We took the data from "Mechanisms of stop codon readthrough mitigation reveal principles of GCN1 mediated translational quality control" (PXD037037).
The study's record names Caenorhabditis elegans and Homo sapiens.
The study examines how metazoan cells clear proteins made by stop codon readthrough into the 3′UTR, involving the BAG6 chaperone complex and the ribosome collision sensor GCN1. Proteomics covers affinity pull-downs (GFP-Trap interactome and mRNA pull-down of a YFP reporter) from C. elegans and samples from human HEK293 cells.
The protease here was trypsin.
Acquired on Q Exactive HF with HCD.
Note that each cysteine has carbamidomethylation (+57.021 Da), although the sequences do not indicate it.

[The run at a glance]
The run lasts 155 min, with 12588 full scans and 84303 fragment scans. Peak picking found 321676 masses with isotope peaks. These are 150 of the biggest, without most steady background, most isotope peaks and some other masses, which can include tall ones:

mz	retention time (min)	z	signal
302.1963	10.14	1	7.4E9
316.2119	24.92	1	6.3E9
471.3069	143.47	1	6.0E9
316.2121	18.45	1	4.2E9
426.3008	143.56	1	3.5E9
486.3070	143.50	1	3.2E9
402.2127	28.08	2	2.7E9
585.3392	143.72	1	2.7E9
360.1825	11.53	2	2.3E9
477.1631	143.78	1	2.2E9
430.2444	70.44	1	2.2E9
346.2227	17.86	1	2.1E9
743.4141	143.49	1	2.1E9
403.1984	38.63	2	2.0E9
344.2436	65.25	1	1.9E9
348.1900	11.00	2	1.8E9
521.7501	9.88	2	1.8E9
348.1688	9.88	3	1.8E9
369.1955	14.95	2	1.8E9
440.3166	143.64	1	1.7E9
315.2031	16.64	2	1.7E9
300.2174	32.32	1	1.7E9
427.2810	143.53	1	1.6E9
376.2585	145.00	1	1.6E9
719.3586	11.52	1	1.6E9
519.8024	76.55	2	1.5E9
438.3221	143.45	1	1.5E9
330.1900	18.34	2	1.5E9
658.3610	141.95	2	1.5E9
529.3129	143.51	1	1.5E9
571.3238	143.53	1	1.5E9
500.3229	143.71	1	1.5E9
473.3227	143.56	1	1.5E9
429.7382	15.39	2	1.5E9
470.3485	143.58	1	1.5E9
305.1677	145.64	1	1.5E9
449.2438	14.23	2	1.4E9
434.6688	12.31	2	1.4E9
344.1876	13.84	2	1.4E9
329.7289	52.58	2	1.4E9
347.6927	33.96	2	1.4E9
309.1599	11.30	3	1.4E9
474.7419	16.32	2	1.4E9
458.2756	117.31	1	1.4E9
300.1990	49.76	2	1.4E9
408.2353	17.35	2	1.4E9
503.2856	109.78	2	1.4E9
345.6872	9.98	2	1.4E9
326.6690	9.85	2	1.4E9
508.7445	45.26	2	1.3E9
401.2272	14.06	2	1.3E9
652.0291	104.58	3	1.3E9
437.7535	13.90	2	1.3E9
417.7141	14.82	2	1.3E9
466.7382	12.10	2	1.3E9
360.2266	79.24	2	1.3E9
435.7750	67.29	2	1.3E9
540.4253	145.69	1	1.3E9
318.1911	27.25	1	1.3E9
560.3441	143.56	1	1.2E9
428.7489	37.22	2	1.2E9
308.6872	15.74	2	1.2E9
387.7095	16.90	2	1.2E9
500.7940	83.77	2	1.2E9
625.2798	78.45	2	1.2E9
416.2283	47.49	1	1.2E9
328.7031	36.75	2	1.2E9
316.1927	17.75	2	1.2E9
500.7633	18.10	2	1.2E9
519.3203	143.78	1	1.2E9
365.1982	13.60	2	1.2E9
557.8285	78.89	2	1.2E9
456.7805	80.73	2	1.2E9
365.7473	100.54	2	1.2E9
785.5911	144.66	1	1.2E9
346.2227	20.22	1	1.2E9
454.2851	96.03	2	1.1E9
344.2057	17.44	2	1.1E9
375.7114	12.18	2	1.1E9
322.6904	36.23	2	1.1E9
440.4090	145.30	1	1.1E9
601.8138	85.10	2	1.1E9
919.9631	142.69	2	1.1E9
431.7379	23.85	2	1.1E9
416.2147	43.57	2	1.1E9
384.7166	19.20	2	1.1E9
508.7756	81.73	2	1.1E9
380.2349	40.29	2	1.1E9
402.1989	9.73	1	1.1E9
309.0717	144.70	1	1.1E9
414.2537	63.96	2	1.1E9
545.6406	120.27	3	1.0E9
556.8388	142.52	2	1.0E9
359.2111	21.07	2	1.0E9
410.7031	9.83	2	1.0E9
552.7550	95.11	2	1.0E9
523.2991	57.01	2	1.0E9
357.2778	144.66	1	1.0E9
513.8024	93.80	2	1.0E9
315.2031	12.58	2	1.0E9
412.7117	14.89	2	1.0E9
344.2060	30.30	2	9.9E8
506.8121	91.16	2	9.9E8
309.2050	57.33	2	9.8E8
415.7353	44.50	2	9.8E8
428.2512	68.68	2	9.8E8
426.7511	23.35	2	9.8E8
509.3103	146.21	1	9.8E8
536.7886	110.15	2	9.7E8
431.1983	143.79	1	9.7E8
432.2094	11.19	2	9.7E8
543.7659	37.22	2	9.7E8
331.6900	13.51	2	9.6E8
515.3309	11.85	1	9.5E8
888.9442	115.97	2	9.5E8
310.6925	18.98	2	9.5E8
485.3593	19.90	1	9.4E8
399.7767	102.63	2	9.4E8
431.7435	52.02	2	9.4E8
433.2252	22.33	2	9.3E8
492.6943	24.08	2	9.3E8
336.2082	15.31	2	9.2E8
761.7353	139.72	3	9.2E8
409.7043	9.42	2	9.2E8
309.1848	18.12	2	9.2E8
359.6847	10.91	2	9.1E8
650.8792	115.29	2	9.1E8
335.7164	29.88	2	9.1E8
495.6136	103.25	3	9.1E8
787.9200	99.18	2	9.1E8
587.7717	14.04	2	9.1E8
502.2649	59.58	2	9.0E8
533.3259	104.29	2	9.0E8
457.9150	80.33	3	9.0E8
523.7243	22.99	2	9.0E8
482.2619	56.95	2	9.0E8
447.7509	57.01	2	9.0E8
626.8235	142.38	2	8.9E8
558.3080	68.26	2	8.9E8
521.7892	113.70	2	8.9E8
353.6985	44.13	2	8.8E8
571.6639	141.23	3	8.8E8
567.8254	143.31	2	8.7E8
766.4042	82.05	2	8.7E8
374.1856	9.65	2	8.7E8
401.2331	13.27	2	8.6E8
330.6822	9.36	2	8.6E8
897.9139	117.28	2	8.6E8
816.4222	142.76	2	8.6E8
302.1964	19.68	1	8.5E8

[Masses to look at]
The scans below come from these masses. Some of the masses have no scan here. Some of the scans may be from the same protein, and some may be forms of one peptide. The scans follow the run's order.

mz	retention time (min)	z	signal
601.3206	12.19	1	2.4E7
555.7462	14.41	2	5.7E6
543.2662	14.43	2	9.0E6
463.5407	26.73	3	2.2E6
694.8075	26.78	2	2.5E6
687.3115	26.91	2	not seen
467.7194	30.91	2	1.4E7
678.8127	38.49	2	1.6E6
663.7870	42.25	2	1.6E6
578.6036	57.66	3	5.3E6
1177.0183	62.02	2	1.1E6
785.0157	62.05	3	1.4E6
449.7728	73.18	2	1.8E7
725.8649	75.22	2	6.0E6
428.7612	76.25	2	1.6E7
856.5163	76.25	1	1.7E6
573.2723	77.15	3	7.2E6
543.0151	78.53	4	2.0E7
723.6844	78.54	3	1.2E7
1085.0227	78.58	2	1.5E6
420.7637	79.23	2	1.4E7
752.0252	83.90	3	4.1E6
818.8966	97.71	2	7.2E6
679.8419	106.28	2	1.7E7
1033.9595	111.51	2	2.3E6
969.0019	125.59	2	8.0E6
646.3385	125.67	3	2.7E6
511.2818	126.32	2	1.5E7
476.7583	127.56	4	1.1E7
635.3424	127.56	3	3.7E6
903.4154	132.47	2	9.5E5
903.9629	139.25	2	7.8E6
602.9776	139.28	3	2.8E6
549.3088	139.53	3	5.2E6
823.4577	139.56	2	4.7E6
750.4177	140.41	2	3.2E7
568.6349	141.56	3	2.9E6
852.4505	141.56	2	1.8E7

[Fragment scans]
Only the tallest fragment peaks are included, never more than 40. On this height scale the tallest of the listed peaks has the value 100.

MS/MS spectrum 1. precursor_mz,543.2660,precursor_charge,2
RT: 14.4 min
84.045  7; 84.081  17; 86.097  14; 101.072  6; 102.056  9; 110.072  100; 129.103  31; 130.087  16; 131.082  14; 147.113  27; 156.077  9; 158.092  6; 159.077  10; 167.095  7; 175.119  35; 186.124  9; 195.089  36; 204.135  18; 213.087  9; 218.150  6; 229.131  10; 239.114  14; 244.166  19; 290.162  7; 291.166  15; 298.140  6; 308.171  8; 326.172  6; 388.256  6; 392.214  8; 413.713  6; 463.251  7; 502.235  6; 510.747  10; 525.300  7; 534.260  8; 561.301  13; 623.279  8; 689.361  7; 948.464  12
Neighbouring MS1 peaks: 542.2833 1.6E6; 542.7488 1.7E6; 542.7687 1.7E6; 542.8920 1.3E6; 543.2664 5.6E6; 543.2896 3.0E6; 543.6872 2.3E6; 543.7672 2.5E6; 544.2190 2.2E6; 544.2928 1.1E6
Proposed sequence: HGIEADATSGK
Probability: 99%
Protein: BIG2 domain-containing protein (npp-12, P91495)
Peak labels:
- 147.113: y1
- 204.135: y2
- 291.166: y3
- 392.214: y4
- 463.251: y5
- 948.464: y10
- 195.089: b2
- 308.171: b3
- 623.279: b6
- 129.103: y1-H2O
- 130.087: y1-NH3
- 186.124: y2-H2O
- 290.162: b3-H2O
- 167.095: a2
- 534.260: parent-H2O(2+)
- 84.045: Imm-E-H2O
- 84.081: Imm-K-NH3
- 86.097: Imm-L/I
- 102.056: Imm-E
- 110.072: Imm-H

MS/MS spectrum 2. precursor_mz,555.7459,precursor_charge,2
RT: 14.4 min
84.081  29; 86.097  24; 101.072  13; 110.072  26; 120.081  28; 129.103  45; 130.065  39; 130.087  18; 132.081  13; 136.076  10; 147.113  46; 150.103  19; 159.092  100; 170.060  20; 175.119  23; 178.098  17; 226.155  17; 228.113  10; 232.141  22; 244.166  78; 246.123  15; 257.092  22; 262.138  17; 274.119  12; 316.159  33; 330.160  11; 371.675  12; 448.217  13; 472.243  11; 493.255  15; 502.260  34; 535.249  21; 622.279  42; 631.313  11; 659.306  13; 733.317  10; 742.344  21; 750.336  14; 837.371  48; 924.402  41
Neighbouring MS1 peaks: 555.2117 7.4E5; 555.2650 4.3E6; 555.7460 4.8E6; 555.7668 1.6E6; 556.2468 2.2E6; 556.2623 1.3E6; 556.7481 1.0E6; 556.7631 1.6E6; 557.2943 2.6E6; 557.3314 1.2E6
Proposed sequence: WSSQSSSEGR
Probability: 99%
Protein: BIG2 domain-containing protein (npp-12, P91495)
Peak labels:
- 175.119: y1
- 232.141: y2
- 448.217: y4
- 535.249: y5
- 622.279: y6
- 750.336: y7
- 837.371: y8
- 924.402: y9
- 274.119: b2
- 733.317: y7-NH3
- 246.123: a2
- 101.072: Imm-Q
- 159.092: Imm-W

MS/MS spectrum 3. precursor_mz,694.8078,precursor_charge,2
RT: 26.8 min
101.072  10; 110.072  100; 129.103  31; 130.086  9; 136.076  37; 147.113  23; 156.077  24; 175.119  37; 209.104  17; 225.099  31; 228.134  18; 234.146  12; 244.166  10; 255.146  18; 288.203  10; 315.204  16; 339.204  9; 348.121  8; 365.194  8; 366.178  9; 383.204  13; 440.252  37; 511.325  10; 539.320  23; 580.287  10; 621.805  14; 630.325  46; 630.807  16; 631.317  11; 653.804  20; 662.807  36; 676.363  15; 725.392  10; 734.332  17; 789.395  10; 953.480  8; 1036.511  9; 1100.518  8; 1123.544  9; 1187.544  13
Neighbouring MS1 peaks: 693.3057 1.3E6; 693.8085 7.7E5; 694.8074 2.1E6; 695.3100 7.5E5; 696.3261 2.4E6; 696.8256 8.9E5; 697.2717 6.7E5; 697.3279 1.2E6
Proposed sequence: HSM[Oxidation]NNPEM[Oxidation]LQR
Probability: 90%
Protein: RRM domain-containing protein (sup-26, D5MCR3)
Peak labels:
- 175.119: y1
- 789.395: y6
- 225.099: b2
- 725.392: y6-CH4SO
- 953.480: y8-CH4SO
- 1100.518: y9-CH4SO
- 1187.544: y10-CH4SO
- 662.807: parent-CH4SO(2+)
- 101.072: Imm-Q
- 110.072: Imm-H

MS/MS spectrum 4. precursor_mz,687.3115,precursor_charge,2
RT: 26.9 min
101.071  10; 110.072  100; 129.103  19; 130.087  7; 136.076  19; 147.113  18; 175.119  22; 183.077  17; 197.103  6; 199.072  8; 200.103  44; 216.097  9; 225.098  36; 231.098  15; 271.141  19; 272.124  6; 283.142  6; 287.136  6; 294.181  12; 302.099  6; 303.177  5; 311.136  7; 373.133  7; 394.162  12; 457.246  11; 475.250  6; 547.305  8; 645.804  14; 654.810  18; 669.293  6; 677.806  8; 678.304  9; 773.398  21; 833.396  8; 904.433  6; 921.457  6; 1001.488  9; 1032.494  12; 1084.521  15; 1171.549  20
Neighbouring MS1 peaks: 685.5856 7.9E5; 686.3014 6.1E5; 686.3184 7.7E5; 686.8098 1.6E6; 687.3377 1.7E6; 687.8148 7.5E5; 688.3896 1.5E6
Proposed sequence: HSM[Oxidation]NNPEMLQR isolated at M+1
Probability: 99%
Protein: RRM domain-containing protein (sup-26, D5MCR3)
Peak labels:
- 175.119: y1
- 303.177: y2
- 547.305: y4
- 773.398: y6
- 1001.488: y8
- 225.098: b2
- 1084.521: y9-CH4SO
- 1171.549: y10-CH4SO
- 197.103: a2
- 654.810: parent-CH4SO(2+)
- 677.806: parent-H2O(2+)
- 678.304: parent-NH3(2+)
- 101.071: Imm-Q
- 110.072: Imm-H

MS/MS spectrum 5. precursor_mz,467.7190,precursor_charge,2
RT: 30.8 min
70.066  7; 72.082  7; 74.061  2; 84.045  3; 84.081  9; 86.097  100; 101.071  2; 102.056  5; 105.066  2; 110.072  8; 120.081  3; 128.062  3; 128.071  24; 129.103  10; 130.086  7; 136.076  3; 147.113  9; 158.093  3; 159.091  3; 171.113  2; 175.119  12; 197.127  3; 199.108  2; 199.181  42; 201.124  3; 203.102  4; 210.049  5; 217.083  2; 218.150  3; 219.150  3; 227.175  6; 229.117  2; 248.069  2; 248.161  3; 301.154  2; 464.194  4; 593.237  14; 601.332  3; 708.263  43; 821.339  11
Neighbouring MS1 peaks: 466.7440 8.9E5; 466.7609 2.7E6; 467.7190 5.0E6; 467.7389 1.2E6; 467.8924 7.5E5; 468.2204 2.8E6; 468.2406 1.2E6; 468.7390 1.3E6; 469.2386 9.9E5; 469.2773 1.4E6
Proposed sequence: LLDECER
Probability: 99%
Protein: Heat shock protein 110 (hsp-110, Q05036)
Peak labels:
- 175.119: y1
- 464.194: y3
- 593.237: y4
- 708.263: y5
- 821.339: y6
- 227.175: b2
- 158.093: y1-NH3
- 199.181: a2
- 201.124: internal LD-CO
- 229.117: internal LD
- 84.045: Imm-E-H2O
- 86.097: Imm-L/I
- 102.056: Imm-E

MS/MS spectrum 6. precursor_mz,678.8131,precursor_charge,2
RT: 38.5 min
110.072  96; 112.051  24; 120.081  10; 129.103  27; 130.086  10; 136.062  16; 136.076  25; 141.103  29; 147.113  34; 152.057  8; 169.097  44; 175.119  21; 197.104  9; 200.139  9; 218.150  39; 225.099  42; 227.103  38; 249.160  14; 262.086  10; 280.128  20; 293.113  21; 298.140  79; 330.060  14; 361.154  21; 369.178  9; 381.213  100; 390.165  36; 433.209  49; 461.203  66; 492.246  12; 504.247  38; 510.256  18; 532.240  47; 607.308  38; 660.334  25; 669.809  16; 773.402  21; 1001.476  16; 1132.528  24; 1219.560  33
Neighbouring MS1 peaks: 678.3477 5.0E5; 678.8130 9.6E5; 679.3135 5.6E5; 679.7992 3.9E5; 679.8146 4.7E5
Proposed sequence: HSMNNPEMLQR
Probability: 99%
Protein: RRM domain-containing protein (sup-26, D5MCR3)
Peak labels:
- 175.119: y1
- 773.402: y6
- 1001.476: y8
- 1132.528: y9
- 1219.560: y10
- 225.099: b2
- 492.246: y8-H2O(2+)
- 197.104: a2
- 669.809: parent-H2O(2+)
- 110.072: Imm-H

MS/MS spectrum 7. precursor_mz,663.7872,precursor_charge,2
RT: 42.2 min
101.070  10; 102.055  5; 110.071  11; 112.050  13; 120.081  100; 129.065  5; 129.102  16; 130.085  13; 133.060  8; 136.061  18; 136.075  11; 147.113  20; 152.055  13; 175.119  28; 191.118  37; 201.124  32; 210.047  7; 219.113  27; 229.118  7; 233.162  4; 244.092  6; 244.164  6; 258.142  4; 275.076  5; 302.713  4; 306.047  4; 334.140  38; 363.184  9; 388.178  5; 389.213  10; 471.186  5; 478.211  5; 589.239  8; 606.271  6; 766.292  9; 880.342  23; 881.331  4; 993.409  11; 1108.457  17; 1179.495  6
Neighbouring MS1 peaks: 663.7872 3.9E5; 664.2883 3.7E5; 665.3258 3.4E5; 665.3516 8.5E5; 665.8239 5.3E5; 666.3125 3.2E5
Proposed sequence: FADINCQDSEK
Probability: 99%
Protein: KAP NTPase domain-containing protein (kdin-1, A0A061AD72)
Peak labels:
- 147.113: y1
- 363.184: y3
- 478.211: y4
- 606.271: y5
- 766.292: y6
- 880.342: y7
- 1108.457: y9
- 1179.495: y10
- 219.113: b2
- 334.140: b3
- 129.102: y1-H2O
- 130.085: y1-NH3
- 258.142: y2-H2O
- 589.239: y5-NH3
- 191.118: a2
- 201.124: internal DI-CO
- 229.118: internal DI
- 244.092: internal QD
- 101.070: Imm-Q
- 102.055: Imm-E
- 120.081: Imm-F

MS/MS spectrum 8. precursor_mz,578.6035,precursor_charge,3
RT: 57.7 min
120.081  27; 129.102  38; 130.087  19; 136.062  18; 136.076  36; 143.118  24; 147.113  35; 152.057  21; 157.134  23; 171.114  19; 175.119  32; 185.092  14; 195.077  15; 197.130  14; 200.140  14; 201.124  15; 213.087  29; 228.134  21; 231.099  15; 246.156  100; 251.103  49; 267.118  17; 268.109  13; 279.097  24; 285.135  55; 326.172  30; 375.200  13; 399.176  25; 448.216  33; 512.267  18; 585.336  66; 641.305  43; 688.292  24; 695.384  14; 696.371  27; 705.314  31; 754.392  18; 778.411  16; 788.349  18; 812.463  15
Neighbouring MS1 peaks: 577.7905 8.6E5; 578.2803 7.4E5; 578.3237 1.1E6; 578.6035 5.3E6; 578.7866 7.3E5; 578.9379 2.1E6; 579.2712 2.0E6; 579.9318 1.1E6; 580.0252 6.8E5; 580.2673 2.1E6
Proposed sequence: FHNLELQM[Oxidation]QESDAR
Probability: 99%
Protein: Heat shock protein 110 (hsp-110, Q05036)
Peak labels:
- 175.119: y1
- 246.156: y2
- 448.216: y4
- 705.314: y6
- 285.135: b2
- 399.176: b3
- 512.267: b4
- 641.305: b5
- 754.392: b6
- 688.292: y6-NH3
- 788.349: y7-CH4SO
- 120.081: Imm-F

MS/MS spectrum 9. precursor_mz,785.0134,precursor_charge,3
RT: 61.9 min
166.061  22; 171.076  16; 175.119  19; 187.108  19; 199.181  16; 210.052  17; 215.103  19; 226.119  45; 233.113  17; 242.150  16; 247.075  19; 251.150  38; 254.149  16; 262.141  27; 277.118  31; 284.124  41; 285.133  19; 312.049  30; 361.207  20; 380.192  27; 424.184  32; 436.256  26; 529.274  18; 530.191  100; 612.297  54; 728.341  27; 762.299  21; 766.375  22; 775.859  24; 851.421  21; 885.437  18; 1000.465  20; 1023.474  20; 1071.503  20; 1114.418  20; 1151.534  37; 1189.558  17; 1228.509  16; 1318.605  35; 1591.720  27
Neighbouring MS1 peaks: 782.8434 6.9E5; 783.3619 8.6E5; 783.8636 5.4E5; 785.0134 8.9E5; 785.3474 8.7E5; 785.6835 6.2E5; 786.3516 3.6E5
Proposed sequence: KEEPQPAAGDQPQSQPGEMDVD
Probability: 90%
Protein: Heat shock protein 110 (hsp-110, Q05036)
Peak labels:
- 233.113: y2
- 762.299: y7
- 612.297: b5
- 851.421: b8
- 1023.474: b10
- 1151.534: b11
- 1591.720: b15
- 215.103: y2-H2O
- 284.124: internal PGE
- 530.191: internal PGEMD

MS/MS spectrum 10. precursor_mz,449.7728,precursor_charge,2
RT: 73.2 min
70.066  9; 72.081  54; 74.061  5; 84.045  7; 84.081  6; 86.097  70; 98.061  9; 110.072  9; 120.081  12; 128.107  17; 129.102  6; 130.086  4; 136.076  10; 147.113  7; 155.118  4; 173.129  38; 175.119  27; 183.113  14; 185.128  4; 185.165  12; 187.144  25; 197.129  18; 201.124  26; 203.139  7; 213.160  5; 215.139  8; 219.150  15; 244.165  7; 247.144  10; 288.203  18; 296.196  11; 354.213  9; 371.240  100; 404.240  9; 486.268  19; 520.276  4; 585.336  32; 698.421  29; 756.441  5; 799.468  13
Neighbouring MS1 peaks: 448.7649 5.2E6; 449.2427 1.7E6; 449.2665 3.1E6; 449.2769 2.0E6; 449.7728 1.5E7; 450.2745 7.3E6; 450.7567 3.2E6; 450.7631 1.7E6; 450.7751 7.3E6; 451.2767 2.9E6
Proposed sequence: VTIVDPVR
Probability: 99%
Protein: BIG2 domain-containing protein (npp-12, P91495)
Peak labels:
- 175.119: y1
- 371.240: y3
- 486.268: y4
- 585.336: y5
- 698.421: y6
- 799.468: y7
- 201.124: b2
- 354.213: y3-NH3
- 183.113: b2-H2O
- 296.196: b3-H2O
- 173.129: a2
- 185.165: internal IV-CO
- 187.144: internal TI-CO
- 197.129: internal PV
- 213.160: internal IV
- 215.139: internal TI
- 70.066: Imm-P
- 72.081: Imm-V
- 74.061: Imm-T
- 86.097: Imm-L/I

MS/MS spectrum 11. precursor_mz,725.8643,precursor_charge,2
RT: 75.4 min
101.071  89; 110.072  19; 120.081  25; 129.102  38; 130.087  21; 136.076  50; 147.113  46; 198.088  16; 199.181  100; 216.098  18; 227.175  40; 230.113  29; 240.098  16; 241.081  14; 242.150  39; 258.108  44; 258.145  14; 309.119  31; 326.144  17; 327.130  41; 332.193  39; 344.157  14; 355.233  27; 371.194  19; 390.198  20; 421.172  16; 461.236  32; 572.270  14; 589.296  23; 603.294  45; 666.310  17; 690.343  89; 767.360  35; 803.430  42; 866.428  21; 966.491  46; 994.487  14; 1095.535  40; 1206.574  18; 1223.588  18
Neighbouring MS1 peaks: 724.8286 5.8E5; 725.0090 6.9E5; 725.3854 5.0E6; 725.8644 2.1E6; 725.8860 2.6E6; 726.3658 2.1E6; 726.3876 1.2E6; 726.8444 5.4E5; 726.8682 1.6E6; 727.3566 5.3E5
Proposed sequence: QSQLQVTFENEK
Probability: 99%
Protein: BIG2 domain-containing protein (npp-12, P91495)
Peak labels:
- 147.113: y1
- 390.198: y3
- 666.310: y5
- 767.360: y6
- 866.428: y7
- 994.487: y8
- 216.098: b2
- 344.157: b3
- 129.102: y1-H2O
- 130.087: y1-NH3
- 258.145: y2-H2O
- 198.088: b2-H2O
- 326.144: b3-H2O
- 327.130: b3-NH3
- 101.071: a1
- 120.081: Imm-F
Likely also present: ILQEYITQEGQK, charge 2, m/z 725.39; its peaks: b2 227.175, y3 332.193, b3 355.233, y4 461.236, y5 589.296, y6 690.343, y7 803.430, y8 966.491, y9 1095.535, y10 1223.588

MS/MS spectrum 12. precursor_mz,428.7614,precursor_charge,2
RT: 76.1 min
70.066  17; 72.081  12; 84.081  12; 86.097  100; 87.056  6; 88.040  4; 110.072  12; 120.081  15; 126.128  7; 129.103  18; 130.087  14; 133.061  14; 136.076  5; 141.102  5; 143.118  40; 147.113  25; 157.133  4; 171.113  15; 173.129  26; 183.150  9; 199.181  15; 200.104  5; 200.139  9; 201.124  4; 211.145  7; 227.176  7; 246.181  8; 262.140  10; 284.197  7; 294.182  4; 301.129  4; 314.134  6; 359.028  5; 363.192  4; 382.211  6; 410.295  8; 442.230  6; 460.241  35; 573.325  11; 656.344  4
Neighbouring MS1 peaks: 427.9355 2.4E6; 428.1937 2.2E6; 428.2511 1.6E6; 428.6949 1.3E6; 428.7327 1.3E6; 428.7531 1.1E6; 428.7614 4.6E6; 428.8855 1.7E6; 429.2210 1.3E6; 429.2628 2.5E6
Proposed sequence: GLILPTDK
Probability: 99%
Protein: Activator of Hsp90 ATPase AHSA1-like N-terminal domain-containing protein (ahsa-1, Q93168)
Peak labels:
- 147.113: y1
- 262.140: y2
- 363.192: y3
- 460.241: y4
- 573.325: y5
- 171.113: b2
- 284.197: b3
- 129.103: y1-H2O
- 130.087: y1-NH3
- 442.230: y4-H2O
- 143.118: a2
- 183.150: internal LP-CO
- 199.181: internal LI-CO
- 211.145: internal LP
- 227.176: internal LI
- 314.134: internal PTD
- 70.066: Imm-P
- 84.081: Imm-K-NH3
- 86.097: Imm-L/I
- 88.040: Imm-D

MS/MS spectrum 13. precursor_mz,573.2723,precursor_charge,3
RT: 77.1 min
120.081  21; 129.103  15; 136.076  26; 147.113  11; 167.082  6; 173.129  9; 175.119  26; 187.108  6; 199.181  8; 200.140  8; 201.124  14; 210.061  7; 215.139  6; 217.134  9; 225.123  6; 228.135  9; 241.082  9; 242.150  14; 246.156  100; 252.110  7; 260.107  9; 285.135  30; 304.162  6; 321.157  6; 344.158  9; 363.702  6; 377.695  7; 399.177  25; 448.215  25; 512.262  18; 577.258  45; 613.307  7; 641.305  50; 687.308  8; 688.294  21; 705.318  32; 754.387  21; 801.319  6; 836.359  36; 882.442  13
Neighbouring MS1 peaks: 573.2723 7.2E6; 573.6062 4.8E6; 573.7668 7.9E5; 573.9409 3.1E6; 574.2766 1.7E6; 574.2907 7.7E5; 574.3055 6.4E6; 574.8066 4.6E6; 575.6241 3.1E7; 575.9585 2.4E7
Against scan 8, the neutral mass is about 15.99 Da lighter. The peaks in common include scan 8's b3, b4, b5, b6, y1, y2, y4 and y6.
Proposed sequence: FHNLELQMQESDAR
Probability: 99%
Protein: Heat shock protein 110 (hsp-110, Q05036)
Peak labels:
- 175.119: y1
- 246.156: y2
- 448.215: y4
- 577.258: y5
- 705.318: y6
- 836.359: y7
- 285.135: b2
- 399.177: b3
- 512.262: b4
- 641.305: b5
- 321.157: b5(2+)
- 754.387: b6
- 377.695: b6(2+)
- 882.442: b7
- 344.158: y3-NH3
- 687.308: y6-H2O
- 688.294: y6-NH3
- 613.307: a5
- 200.140: internal NL-CO
- 228.135: internal NL
- 242.150: internal LQ
- 252.110: internal HN
- 260.107: internal QM
- 120.081: Imm-F

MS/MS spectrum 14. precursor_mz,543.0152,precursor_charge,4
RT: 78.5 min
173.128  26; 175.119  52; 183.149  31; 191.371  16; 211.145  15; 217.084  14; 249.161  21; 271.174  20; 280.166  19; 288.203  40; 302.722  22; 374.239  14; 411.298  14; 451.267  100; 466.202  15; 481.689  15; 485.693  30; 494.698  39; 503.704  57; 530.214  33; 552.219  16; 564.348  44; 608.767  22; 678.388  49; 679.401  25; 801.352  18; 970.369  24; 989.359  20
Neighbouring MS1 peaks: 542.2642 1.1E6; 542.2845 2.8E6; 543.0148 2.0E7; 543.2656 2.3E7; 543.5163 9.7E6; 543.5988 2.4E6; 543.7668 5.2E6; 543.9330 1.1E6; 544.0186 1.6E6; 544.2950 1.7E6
Proposed sequence: GDQQHHDSTPLSSTNLYIR
Probability: 90%
Protein: RRM domain-containing protein (sup-26, D5MCR3)
Peak labels:
- 175.119: y1
- 288.203: y2
- 451.267: y3
- 564.348: y4
- 678.388: y5
- 503.704: b9(2+)
- 552.219: b10(2+)
- 608.767: b11(2+)
- 271.174: y2-NH3
- 989.359: b9-NH3
- 494.698: b9-H2O(2+)
- 183.149: internal PL-CO
- 211.145: internal PL

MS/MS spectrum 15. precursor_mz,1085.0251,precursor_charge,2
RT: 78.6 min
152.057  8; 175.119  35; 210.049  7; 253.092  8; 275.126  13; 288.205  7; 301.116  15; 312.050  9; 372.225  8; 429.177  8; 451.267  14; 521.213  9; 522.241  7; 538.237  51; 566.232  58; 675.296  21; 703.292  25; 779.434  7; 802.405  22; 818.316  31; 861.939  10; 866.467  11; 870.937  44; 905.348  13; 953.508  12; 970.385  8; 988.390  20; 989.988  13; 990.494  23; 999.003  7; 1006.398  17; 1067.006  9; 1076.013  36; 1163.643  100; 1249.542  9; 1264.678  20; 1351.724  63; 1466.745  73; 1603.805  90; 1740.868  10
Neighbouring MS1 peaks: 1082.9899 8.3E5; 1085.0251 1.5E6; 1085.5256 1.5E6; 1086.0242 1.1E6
Same neutral mass as scan 14, at another charge and at about the same time. Shared peaks include that scan's y1, y2 and y3.
Proposed sequence: GDQQHHDSTPLSSTNLYIR
Probability: 99%
Protein: RRM domain-containing protein (sup-26, D5MCR3)
Peak labels:
- 175.119: y1
- 288.205: y2
- 451.267: y3
- 779.434: y6
- 866.467: y7
- 953.508: y8
- 1163.643: y10
- 1264.678: y11
- 1351.724: y12
- 1466.745: y13
- 1603.805: y14
- 802.405: y14(2+)
- 1740.868: y15
- 870.937: y15(2+)
- 999.003: y17(2+)
- 301.116: b3
- 429.177: b4
- 566.232: b5
- 703.292: b6
- 818.316: b7
- 905.348: b8
- 1006.398: b9
- 861.939: y15-H2O(2+)
- 989.988: y17-H2O(2+)
- 990.494: y17-NH3(2+)
- 988.390: b9-H2O
- 538.237: a5
- 675.296: a6
- 1076.013: parent-H2O(2+)
- 253.092: internal HD
- 275.126: internal HH

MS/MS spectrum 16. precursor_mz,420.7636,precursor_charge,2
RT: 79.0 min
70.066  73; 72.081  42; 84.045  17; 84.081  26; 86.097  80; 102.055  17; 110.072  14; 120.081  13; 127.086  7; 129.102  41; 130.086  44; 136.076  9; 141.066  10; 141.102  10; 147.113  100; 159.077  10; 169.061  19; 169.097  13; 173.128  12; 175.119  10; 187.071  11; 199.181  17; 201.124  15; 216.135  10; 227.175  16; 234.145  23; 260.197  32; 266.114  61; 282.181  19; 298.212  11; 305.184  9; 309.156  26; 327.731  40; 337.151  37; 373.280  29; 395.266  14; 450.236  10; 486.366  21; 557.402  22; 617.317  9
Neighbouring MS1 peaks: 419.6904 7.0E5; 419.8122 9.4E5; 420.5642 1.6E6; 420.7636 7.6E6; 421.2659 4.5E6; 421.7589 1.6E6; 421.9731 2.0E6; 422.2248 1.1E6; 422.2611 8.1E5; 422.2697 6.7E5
Proposed sequence: EGPALLIK
Probability: 99%
Protein: RRM domain-containing protein (sup-26, D5MCR3)
Peak labels:
- 147.113: y1
- 260.197: y2
- 373.280: y3
- 486.366: y4
- 557.402: y5
- 327.731: y6(2+)
- 187.071: b2
- 129.102: y1-H2O
- 130.086: y1-NH3
- 169.061: b2-H2O
- 266.114: b3-H2O
- 337.151: b4-H2O
- 450.236: b5-H2O
- 102.055: a1
- 159.077: a2
- 141.102: internal PA-CO
- 169.097: internal PA
- 199.181: internal LL-CO
- 227.175: internal LL
- 282.181: internal PAL
- 298.212: internal ALL
- 395.266: internal PALL
- 70.066: Imm-P
- 84.045: Imm-E-H2O
- 84.081: Imm-K-NH3
- 86.097: Imm-L/I

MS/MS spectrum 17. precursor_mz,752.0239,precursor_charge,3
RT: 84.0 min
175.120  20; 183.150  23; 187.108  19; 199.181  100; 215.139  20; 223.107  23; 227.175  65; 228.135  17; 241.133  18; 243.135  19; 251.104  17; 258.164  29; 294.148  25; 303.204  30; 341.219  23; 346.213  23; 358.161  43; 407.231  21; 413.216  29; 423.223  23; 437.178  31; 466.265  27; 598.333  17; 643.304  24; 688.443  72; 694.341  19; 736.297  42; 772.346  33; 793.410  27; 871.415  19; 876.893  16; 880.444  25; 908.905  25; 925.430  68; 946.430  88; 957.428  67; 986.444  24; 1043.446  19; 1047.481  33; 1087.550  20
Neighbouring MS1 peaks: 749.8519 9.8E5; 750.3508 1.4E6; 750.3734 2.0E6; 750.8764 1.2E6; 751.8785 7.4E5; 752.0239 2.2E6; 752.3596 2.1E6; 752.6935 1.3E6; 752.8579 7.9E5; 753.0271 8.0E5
Proposed sequence: LLNPPIDETQM[Oxidation]DVETEHEK
Probability: 90%
Protein: Intron-binding protein aquarius (emb-4, Q9U1Q7)
Peak labels:
- 413.216: y3
- 643.304: y5
- 772.346: y6
- 871.415: y7
- 986.444: y8
- 908.905: y15(2+)
- 957.428: y16(2+)
- 227.175: b2
- 341.219: b3
- 925.430: y16-CH4SO(2+)
- 199.181: a2
- 358.161: internal IDE
- 423.223: internal PPID

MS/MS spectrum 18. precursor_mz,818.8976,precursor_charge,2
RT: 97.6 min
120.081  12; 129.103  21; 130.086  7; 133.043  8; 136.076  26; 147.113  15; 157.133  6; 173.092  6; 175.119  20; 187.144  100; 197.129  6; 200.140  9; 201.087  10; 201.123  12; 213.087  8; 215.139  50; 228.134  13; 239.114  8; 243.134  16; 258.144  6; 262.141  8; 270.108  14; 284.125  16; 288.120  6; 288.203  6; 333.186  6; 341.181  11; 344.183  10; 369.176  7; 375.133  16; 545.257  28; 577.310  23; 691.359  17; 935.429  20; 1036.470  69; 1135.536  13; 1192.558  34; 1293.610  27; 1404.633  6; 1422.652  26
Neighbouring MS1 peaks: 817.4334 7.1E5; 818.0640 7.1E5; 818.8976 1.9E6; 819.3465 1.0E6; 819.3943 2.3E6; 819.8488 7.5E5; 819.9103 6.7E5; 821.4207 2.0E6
Proposed sequence: TIETGVTDENPFSAR
Probability: 99%
Protein: GPI mannosyltransferase pigv-1 (pigv-1, O02164)
Peak labels:
- 175.119: y1
- 333.186: y3
- 577.310: y5
- 691.359: y6
- 935.429: y8
- 1036.470: y9
- 1135.536: y10
- 1192.558: y11
- 1293.610: y12
- 1422.652: y13
- 215.139: b2
- 344.183: b3
- 1404.633: y13-H2O
- 197.129: b2-H2O
- 187.144: a2
- 201.123: internal VT
- 243.134: internal IE
- 258.144: internal TGV
- 270.108: internal ETG-H2O
- 288.120: internal ETG
- 120.081: Imm-F

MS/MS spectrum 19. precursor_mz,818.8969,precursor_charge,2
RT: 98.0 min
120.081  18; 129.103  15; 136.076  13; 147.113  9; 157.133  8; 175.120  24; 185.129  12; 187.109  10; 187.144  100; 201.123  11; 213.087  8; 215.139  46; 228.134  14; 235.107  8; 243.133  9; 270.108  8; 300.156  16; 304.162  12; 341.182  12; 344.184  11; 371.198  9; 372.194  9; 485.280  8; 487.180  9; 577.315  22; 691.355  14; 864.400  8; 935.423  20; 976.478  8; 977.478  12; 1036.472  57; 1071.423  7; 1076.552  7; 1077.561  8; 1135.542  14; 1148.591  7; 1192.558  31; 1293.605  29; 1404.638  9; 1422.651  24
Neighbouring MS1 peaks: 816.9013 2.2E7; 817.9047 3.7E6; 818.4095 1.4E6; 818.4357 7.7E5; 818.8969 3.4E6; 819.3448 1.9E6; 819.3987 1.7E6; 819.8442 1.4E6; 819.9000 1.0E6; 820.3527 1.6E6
Same precursor as scan 18 and at about the same time. The peaks in common include scan 18's y5, y6, y8, y9, y10, y11, y12 and y13.
Proposed sequence: TIETGVTDENPFSAR
Probability: 99%
Protein: GPI mannosyltransferase pigv-1 (pigv-1, O02164)
Peak labels:
- 175.120: y1
- 577.315: y5
- 691.355: y6
- 935.423: y8
- 1036.472: y9
- 1135.542: y10
- 1192.558: y11
- 1293.605: y12
- 1422.651: y13
- 215.139: b2
- 344.184: b3
- 1404.638: y13-H2O
- 187.144: a2
- 201.123: internal VT
- 235.107: internal FS
- 243.133: internal IE
- 120.081: Imm-F

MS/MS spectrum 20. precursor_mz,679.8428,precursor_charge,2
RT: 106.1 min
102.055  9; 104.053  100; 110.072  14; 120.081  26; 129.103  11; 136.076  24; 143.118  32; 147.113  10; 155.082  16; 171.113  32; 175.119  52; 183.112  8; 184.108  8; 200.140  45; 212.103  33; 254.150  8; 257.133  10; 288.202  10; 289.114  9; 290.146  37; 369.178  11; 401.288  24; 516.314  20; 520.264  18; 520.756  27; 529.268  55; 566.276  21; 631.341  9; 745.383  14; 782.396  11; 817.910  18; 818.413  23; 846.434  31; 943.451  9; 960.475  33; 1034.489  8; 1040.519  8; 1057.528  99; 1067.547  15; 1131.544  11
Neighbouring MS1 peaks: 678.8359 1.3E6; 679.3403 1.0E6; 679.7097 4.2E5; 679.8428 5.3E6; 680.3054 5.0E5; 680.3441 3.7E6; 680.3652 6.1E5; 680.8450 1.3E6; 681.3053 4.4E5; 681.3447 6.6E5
Proposed sequence: GLMPNTNDDLLR
Probability: 99%
Protein: RRM domain-containing protein (sup-26, D5MCR3)
Peak labels:
- 175.119: y1
- 288.202: y2
- 401.288: y3
- 516.314: y4
- 631.341: y5
- 745.383: y6
- 846.434: y7
- 960.475: y8
- 1057.528: y9
- 529.268: y9(2+)
- 171.113: b2
- 943.451: y8-NH3
- 520.264: y9-H2O(2+)
- 520.756: y9-NH3(2+)
- 143.118: a2
- 184.108: internal PN-CO
- 212.103: internal PN
- 104.053: Imm-M

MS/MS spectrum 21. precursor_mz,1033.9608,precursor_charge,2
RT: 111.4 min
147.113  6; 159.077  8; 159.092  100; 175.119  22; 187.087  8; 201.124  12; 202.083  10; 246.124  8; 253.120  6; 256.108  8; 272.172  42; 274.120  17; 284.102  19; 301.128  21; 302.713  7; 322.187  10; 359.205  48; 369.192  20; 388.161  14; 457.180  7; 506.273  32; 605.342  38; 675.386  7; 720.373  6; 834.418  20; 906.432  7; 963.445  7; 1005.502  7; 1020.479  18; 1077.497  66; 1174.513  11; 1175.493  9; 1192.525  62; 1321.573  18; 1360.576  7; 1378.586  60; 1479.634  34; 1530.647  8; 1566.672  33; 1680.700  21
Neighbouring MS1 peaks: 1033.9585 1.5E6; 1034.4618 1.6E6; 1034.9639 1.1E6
Proposed sequence: LSWNSTGEN[Deamidated]GGENDVFSPR
Probability: 99%
Protein: Heat shock protein 110 (hsp-110, Q05036)
Peak labels:
- 175.119: y1
- 272.172: y2
- 359.205: y3
- 506.273: y4
- 605.342: y5
- 720.373: y6
- 834.418: y7
- 1020.479: y9
- 1077.497: y10
- 1192.525: y11
- 1321.573: y12
- 1378.586: y13
- 1479.634: y14
- 1566.672: y15
- 1680.700: y16
- 201.124: b2
- 1174.513: y11-H2O
- 1175.493: y11-NH3
- 1360.576: y13-H2O
- 369.192: b3-H2O
- 159.077: internal TG
- 202.083: internal NS
- 246.124: internal SW-CO
- 256.108: internal SW-H2O
- 274.120: internal SW
- 301.128: internal WN
- 388.161: internal SWN
- 159.092: Imm-W

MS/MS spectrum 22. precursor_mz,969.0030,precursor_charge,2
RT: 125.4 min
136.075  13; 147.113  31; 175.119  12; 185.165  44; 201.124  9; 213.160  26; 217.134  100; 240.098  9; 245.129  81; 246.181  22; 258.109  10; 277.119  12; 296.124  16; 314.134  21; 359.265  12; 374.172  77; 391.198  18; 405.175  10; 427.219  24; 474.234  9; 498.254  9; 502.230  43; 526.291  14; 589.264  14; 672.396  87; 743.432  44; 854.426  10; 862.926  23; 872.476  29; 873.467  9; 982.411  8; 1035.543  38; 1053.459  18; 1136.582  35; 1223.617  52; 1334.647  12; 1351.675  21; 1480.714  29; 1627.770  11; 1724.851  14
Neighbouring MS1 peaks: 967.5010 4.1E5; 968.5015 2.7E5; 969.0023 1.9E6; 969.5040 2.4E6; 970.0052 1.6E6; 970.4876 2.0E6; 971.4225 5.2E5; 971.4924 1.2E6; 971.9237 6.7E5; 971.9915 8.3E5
Proposed sequence: IVPFEQSTYEAPSEIVK
Probability: 99%
Protein: BIG2 domain-containing protein (npp-12, P91495)
Peak labels:
- 147.113: y1
- 246.181: y2
- 359.265: y3
- 672.396: y6
- 743.432: y7
- 872.476: y8
- 1035.543: y9
- 1136.582: y10
- 1223.617: y11
- 1351.675: y12
- 1480.714: y13
- 1627.770: y14
- 1724.851: y15
- 862.926: y15(2+)
- 213.160: b2
- 1334.647: y12-NH3
- 185.165: a2
- 217.134: internal PF-CO
- 240.098: internal EQ-H2O
- 245.129: internal PF
- 258.109: internal EQ
- 277.119: internal FE
- 296.124: internal PSE-H2O
- 314.134: internal PSE
- 374.172: internal PFE
- 405.175: internal FEQ
- 427.219: internal PSEI
- 502.230: internal PFEQ
- 526.291: internal PSEIV
- 589.264: internal PFEQS
- 136.075: Imm-Y

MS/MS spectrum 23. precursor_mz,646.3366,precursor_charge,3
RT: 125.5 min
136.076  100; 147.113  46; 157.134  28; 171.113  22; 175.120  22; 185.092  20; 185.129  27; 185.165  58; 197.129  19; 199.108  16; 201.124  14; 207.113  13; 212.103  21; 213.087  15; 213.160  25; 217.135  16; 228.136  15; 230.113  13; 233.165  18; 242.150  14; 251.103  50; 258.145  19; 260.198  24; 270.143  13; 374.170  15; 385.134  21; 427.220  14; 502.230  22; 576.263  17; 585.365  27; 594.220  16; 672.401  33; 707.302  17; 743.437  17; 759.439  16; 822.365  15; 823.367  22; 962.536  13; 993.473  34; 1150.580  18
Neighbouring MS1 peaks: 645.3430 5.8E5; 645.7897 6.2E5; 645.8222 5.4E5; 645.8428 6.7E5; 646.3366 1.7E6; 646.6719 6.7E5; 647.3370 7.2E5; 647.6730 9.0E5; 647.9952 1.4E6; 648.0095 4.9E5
Same neutral mass as scan 22, at another charge and at about the same time. Shared peaks include that scan's b2, y1, y6 and y7.
Proposed sequence: IVPFEQSTYEAPSEIVK
Probability: 90%
Protein: BIG2 domain-containing protein (npp-12, P91495)
Peak labels:
- 147.113: y1
- 672.401: y6
- 743.437: y7
- 213.160: b2
- 185.165: a2
- 374.170: internal PFE
- 427.220: internal PSEI
- 502.230: internal PFEQ
- 136.076: Imm-Y

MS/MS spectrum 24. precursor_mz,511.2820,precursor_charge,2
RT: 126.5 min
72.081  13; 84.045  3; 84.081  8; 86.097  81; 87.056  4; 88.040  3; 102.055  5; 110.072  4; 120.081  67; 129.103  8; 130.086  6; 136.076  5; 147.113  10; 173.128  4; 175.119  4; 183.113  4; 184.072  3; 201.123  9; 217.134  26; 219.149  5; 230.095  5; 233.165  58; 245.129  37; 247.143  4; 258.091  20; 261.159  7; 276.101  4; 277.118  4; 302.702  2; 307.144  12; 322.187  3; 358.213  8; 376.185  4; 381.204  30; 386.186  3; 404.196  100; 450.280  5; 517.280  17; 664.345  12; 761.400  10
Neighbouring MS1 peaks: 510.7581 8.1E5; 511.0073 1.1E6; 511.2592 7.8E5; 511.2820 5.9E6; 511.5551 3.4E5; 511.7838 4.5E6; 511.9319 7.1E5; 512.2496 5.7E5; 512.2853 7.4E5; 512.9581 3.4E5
Proposed sequence: FIPFIPCK
Probability: 99%
Protein: Heat shock protein 110 (hsp-110, Q05036)
Peak labels:
- 147.113: y1
- 307.144: y2
- 404.196: y3
- 517.280: y4
- 664.345: y5
- 761.400: y6
- 381.204: y6(2+)
- 261.159: b2
- 358.213: b3
- 129.103: y1-H2O
- 130.086: y1-NH3
- 386.186: y3-H2O
- 233.165: a2
- 217.134: internal PF-CO
- 230.095: internal PC-CO
- 245.129: internal PF
- 258.091: internal PC
- 84.081: Imm-K-NH3
- 86.097: Imm-L/I
- 120.081: Imm-F

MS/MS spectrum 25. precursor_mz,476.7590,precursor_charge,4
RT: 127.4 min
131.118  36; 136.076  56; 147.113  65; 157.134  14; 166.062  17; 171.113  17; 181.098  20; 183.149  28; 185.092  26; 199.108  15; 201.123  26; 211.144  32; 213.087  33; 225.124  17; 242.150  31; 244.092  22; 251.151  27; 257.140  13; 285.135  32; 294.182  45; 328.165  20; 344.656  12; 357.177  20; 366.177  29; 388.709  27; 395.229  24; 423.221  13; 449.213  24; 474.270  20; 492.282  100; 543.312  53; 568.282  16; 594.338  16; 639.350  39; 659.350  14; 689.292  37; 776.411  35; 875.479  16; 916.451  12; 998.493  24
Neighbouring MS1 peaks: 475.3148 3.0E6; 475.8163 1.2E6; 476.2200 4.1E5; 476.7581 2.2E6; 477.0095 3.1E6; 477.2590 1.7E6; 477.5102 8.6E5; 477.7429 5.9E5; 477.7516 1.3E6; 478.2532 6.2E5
Proposed sequence: LQDIHPDPLVHFPTFK
Probability: 99%
Protein: 28S ribosomal protein S18-2, mitochondrial (mrps-18b, Q22470)
Peak labels:
- 147.113: y1
- 294.182: y2
- 395.229: y3
- 492.282: y4
- 639.350: y5
- 776.411: y6
- 388.709: y6(2+)
- 875.479: y7
- 543.312: y9(2+)
- 242.150: b2
- 357.177: b3
- 916.451: b8
- 474.270: y4-H2O
- 225.124: b2-NH3
- 171.113: internal PT-CO
- 181.098: internal PT-H2O
- 183.149: internal PL-CO
- 185.092: internal PD-CO
- 199.108: internal PT
- 211.144: internal PL
- 213.087: internal PD
- 244.092: internal QD
- 251.151: internal IH
- 257.140: internal HF-CO
- 285.135: internal HF
- 366.177: internal DIH
- 423.221: internal PDPL
- 594.338: internal PLVHF
- 659.350: internal PDPLVH

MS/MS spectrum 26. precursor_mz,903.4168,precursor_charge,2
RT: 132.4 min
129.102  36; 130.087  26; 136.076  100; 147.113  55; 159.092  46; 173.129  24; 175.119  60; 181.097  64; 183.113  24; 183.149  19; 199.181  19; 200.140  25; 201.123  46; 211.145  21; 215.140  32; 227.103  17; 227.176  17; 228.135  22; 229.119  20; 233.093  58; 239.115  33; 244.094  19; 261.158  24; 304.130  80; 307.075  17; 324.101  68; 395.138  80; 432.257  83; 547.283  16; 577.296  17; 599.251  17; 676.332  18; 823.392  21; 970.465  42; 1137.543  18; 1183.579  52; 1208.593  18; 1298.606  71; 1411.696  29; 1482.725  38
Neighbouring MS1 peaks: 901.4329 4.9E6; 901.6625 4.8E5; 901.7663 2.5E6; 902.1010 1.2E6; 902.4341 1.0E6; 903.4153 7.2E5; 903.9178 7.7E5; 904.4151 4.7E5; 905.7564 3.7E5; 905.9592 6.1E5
Proposed sequence: YCAIDGGVFFEDGTVR
Probability: 99%
Protein: Nematode cuticle collagen N-terminal domain-containing protein (col-98, O17805)
Peak labels:
- 175.119: y1
- 432.257: y4
- 547.283: y5
- 676.332: y6
- 823.392: y7
- 970.465: y8
- 1183.579: y11
- 1298.606: y12
- 1411.696: y13
- 1482.725: y14
- 324.101: b2
- 395.138: b3
- 173.129: internal TV-CO
- 183.113: internal TV-H2O
- 201.123: internal TV
- 229.119: internal ID
- 136.076: Imm-Y

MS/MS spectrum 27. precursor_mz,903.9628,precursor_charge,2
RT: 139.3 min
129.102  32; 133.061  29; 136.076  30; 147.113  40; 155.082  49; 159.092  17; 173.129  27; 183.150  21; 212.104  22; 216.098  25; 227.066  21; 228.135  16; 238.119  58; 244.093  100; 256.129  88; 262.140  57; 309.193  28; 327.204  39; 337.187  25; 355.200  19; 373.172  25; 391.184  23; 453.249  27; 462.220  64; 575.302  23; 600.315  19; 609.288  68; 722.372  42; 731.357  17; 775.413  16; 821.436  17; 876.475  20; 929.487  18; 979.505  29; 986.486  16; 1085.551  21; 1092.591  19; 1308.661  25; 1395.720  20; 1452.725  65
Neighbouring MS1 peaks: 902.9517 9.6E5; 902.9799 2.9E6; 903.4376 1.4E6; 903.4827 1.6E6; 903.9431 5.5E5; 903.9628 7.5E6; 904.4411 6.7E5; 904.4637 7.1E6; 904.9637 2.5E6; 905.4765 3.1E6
Proposed sequence: PGTVGSSELSAVIFAEDK
Probability: 99%
Protein: BIG2 domain-containing protein (npp-12, P91495)
Peak labels:
- 147.113: y1
- 262.140: y2
- 391.184: y3
- 462.220: y4
- 609.288: y5
- 722.372: y6
- 821.436: y7
- 979.505: y9
- 1092.591: y10
- 1308.661: y12
- 1395.720: y13
- 1452.725: y14
- 155.082: b2
- 256.129: b3
- 355.200: b4
- 986.486: b11
- 1085.551: b12
- 129.102: y1-H2O
- 373.172: y3-H2O
- 238.119: b3-H2O
- 337.187: b4-H2O
- 228.135: a3
- 327.204: a4

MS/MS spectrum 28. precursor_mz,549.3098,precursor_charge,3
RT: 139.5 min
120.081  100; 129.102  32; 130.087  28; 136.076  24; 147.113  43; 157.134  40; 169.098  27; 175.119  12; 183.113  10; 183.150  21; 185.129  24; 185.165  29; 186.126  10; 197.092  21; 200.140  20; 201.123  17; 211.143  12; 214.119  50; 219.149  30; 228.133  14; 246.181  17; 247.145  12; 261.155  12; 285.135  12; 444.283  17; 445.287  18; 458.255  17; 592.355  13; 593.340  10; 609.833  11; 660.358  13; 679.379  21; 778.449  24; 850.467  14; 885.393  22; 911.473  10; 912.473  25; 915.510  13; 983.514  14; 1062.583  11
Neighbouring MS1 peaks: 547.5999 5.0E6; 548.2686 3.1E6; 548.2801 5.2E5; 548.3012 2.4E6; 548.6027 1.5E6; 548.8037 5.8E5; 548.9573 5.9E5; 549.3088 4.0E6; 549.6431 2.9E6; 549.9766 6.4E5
Proposed sequence: VNLTGVFHVSQAFVK
Probability: 99%
Protein: (3R)-3-hydroxyacyl-CoA dehydrogenase (dhs-25, Q19246)
Peak labels:
- 147.113: y1
- 246.181: y2
- 592.355: y5
- 679.379: y6
- 778.449: y7
- 915.510: y8
- 458.255: y8(2+)
- 1062.583: y9
- 609.833: y11(2+)
- 660.358: y12(2+)
- 214.119: b2
- 129.102: y1-H2O
- 130.087: y1-NH3
- 197.092: b2-NH3
- 850.467: b8-H2O
- 186.126: a2
- 200.140: internal NL-CO
- 219.149: internal VF-CO
- 228.133: internal NL
- 247.145: internal VF
- 285.135: internal FH
- 120.081: Imm-F

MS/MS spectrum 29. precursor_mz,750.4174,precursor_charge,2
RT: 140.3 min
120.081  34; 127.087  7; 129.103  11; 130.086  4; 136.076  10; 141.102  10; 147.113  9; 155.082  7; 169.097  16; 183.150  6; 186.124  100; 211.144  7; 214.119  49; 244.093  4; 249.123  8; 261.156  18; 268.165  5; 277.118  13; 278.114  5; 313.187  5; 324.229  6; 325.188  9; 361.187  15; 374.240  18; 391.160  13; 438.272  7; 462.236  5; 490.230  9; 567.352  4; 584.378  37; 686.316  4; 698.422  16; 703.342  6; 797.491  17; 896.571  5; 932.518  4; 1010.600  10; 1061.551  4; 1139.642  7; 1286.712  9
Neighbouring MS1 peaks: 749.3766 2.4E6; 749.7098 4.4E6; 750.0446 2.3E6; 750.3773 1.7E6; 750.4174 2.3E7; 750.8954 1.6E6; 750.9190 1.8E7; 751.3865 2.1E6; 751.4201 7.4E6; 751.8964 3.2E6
Proposed sequence: NVFENVVNPILNK
Probability: 99%
Protein: Heat shock protein 110 (hsp-110, Q05036)
Peak labels:
- 147.113: y1
- 261.156: y2
- 374.240: y3
- 584.378: y5
- 698.422: y6
- 797.491: y7
- 1010.600: y9
- 1139.642: y10
- 1286.712: y11
- 214.119: b2
- 361.187: b3
- 490.230: b4
- 703.342: b6
- 129.103: y1-H2O
- 130.086: y1-NH3
- 567.352: y5-NH3
- 686.316: b6-NH3
- 186.124: a2
- 462.236: a4
- 183.150: internal PI-CO
- 211.144: internal PI
- 244.093: internal EN
- 249.123: internal FE-CO
- 277.118: internal FE
- 313.187: internal NVV
- 324.229: internal PIL
- 325.188: internal NPI
- 391.160: internal FEN
- 438.272: internal NPIL
- 120.081: Imm-F

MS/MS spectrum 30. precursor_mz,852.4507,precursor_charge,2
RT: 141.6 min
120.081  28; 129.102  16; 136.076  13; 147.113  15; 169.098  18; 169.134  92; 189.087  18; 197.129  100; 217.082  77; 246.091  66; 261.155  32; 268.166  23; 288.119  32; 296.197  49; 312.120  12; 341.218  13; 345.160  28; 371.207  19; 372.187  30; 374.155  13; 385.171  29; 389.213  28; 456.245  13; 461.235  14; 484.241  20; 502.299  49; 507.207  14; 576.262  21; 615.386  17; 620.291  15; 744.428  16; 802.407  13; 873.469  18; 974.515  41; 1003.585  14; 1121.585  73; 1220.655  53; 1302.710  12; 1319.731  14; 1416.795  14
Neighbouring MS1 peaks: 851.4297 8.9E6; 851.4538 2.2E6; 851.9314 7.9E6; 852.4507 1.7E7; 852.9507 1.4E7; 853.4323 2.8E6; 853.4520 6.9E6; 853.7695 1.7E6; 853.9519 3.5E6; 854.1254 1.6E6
Proposed sequence: TDAPVVFTEEILQNK
Probability: 99%
Protein: Heat shock protein 110 (hsp-110, Q05036)
Peak labels:
- 147.113: y1
- 261.155: y2
- 389.213: y3
- 502.299: y4
- 615.386: y5
- 744.428: y6
- 873.469: y7
- 974.515: y8
- 1121.585: y9
- 1220.655: y10
- 1319.731: y11
- 217.082: b2
- 288.119: b3
- 385.171: b4
- 484.241: b5
- 129.102: y1-H2O
- 371.207: y3-H2O
- 372.187: y3-NH3
- 189.087: a2
- 456.245: a5
- 169.098: internal AP
- 169.134: internal PV-CO
- 197.129: internal PV
- 268.166: internal APV
- 296.197: internal PVV
- 507.207: internal FTEE
- 120.081: Imm-F

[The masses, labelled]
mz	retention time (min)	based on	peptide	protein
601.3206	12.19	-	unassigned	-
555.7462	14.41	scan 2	WSSQSSSEGR	npp-12
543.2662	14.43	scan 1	HGIEADATSGK	npp-12
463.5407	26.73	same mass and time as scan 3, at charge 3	HSM[Oxidation]NNPEM[Oxidation]LQR	sup-26
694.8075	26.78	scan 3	HSM[Oxidation]NNPEM[Oxidation]LQR	sup-26
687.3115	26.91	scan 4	HSM[Oxidation]NNPEMLQR isolated at M+1	sup-26
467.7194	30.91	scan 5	LLDECER	hsp-110
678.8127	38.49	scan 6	HSMNNPEMLQR	sup-26
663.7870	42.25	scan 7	FADINCQDSEK	kdin-1
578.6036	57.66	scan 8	FHNLELQM[Oxidation]QESDAR	hsp-110
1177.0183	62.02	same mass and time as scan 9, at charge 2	KEEPQPAAGDQPQSQPGEMDVD	hsp-110
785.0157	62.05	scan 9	KEEPQPAAGDQPQSQPGEMDVD	hsp-110
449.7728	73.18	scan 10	VTIVDPVR	npp-12
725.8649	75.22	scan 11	QSQLQVTFENEK	npp-12
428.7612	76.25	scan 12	GLILPTDK	ahsa-1
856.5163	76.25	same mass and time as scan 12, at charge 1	GLILPTDK	ahsa-1
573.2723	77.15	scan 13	FHNLELQMQESDAR	hsp-110
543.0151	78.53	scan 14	GDQQHHDSTPLSSTNLYIR	sup-26
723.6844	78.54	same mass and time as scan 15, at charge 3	GDQQHHDSTPLSSTNLYIR	sup-26
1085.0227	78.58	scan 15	GDQQHHDSTPLSSTNLYIR	sup-26
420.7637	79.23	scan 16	EGPALLIK	sup-26
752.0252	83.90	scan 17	LLNPPIDETQM[Oxidation]DVETEHEK	emb-4
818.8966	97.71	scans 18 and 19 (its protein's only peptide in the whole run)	TIETGVTDENPFSAR	pigv-1 (rests on one peptide)
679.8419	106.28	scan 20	GLMPNTNDDLLR	sup-26
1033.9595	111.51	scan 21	LSWNSTGEN[Deamidated]GGENDVFSPR	hsp-110
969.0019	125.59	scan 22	IVPFEQSTYEAPSEIVK	npp-12
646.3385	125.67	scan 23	IVPFEQSTYEAPSEIVK	npp-12
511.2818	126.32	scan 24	FIPFIPCK	hsp-110
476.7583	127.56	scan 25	LQDIHPDPLVHFPTFK	mrps-18b
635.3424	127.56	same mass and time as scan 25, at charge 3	LQDIHPDPLVHFPTFK	mrps-18b
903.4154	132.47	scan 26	YCAIDGGVFFEDGTVR	col-98
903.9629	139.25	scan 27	PGTVGSSELSAVIFAEDK	npp-12
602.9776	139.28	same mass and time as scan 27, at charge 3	PGTVGSSELSAVIFAEDK	npp-12
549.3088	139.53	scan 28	VNLTGVFHVSQAFVK	dhs-25
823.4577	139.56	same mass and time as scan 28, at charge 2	VNLTGVFHVSQAFVK	dhs-25
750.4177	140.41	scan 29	NVFENVVNPILNK	hsp-110
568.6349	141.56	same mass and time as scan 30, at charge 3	TDAPVVFTEEILQNK	hsp-110
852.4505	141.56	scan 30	TDAPVVFTEEILQNK	hsp-110

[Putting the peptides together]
- Scans 1, 2, 10, 11, 22, 23 and 27: 6 peptides of BIG2 domain-containing protein (npp-12, P91495). These scans cover residues 84-101, 174-190, 434-441, 666-677, 788-798 and 1423-1432 of its 1847 residues.
- Scans 3, 4, 6, 14, 15, 16 and 20: 4 peptides of RRM domain-containing protein (sup-26, D5MCR3). These scans cover residues 135-165, 300-307 and 317-327 of its 476 residues.
- Scans 5, 8, 9, 13, 21, 24, 29 and 30: 7 peptides of Heat shock protein 110 (hsp-110, Q05036). These scans cover residues 83-90, 268-274, 407-425, 556-569, 717-744 and 755-776 of its 776 residues.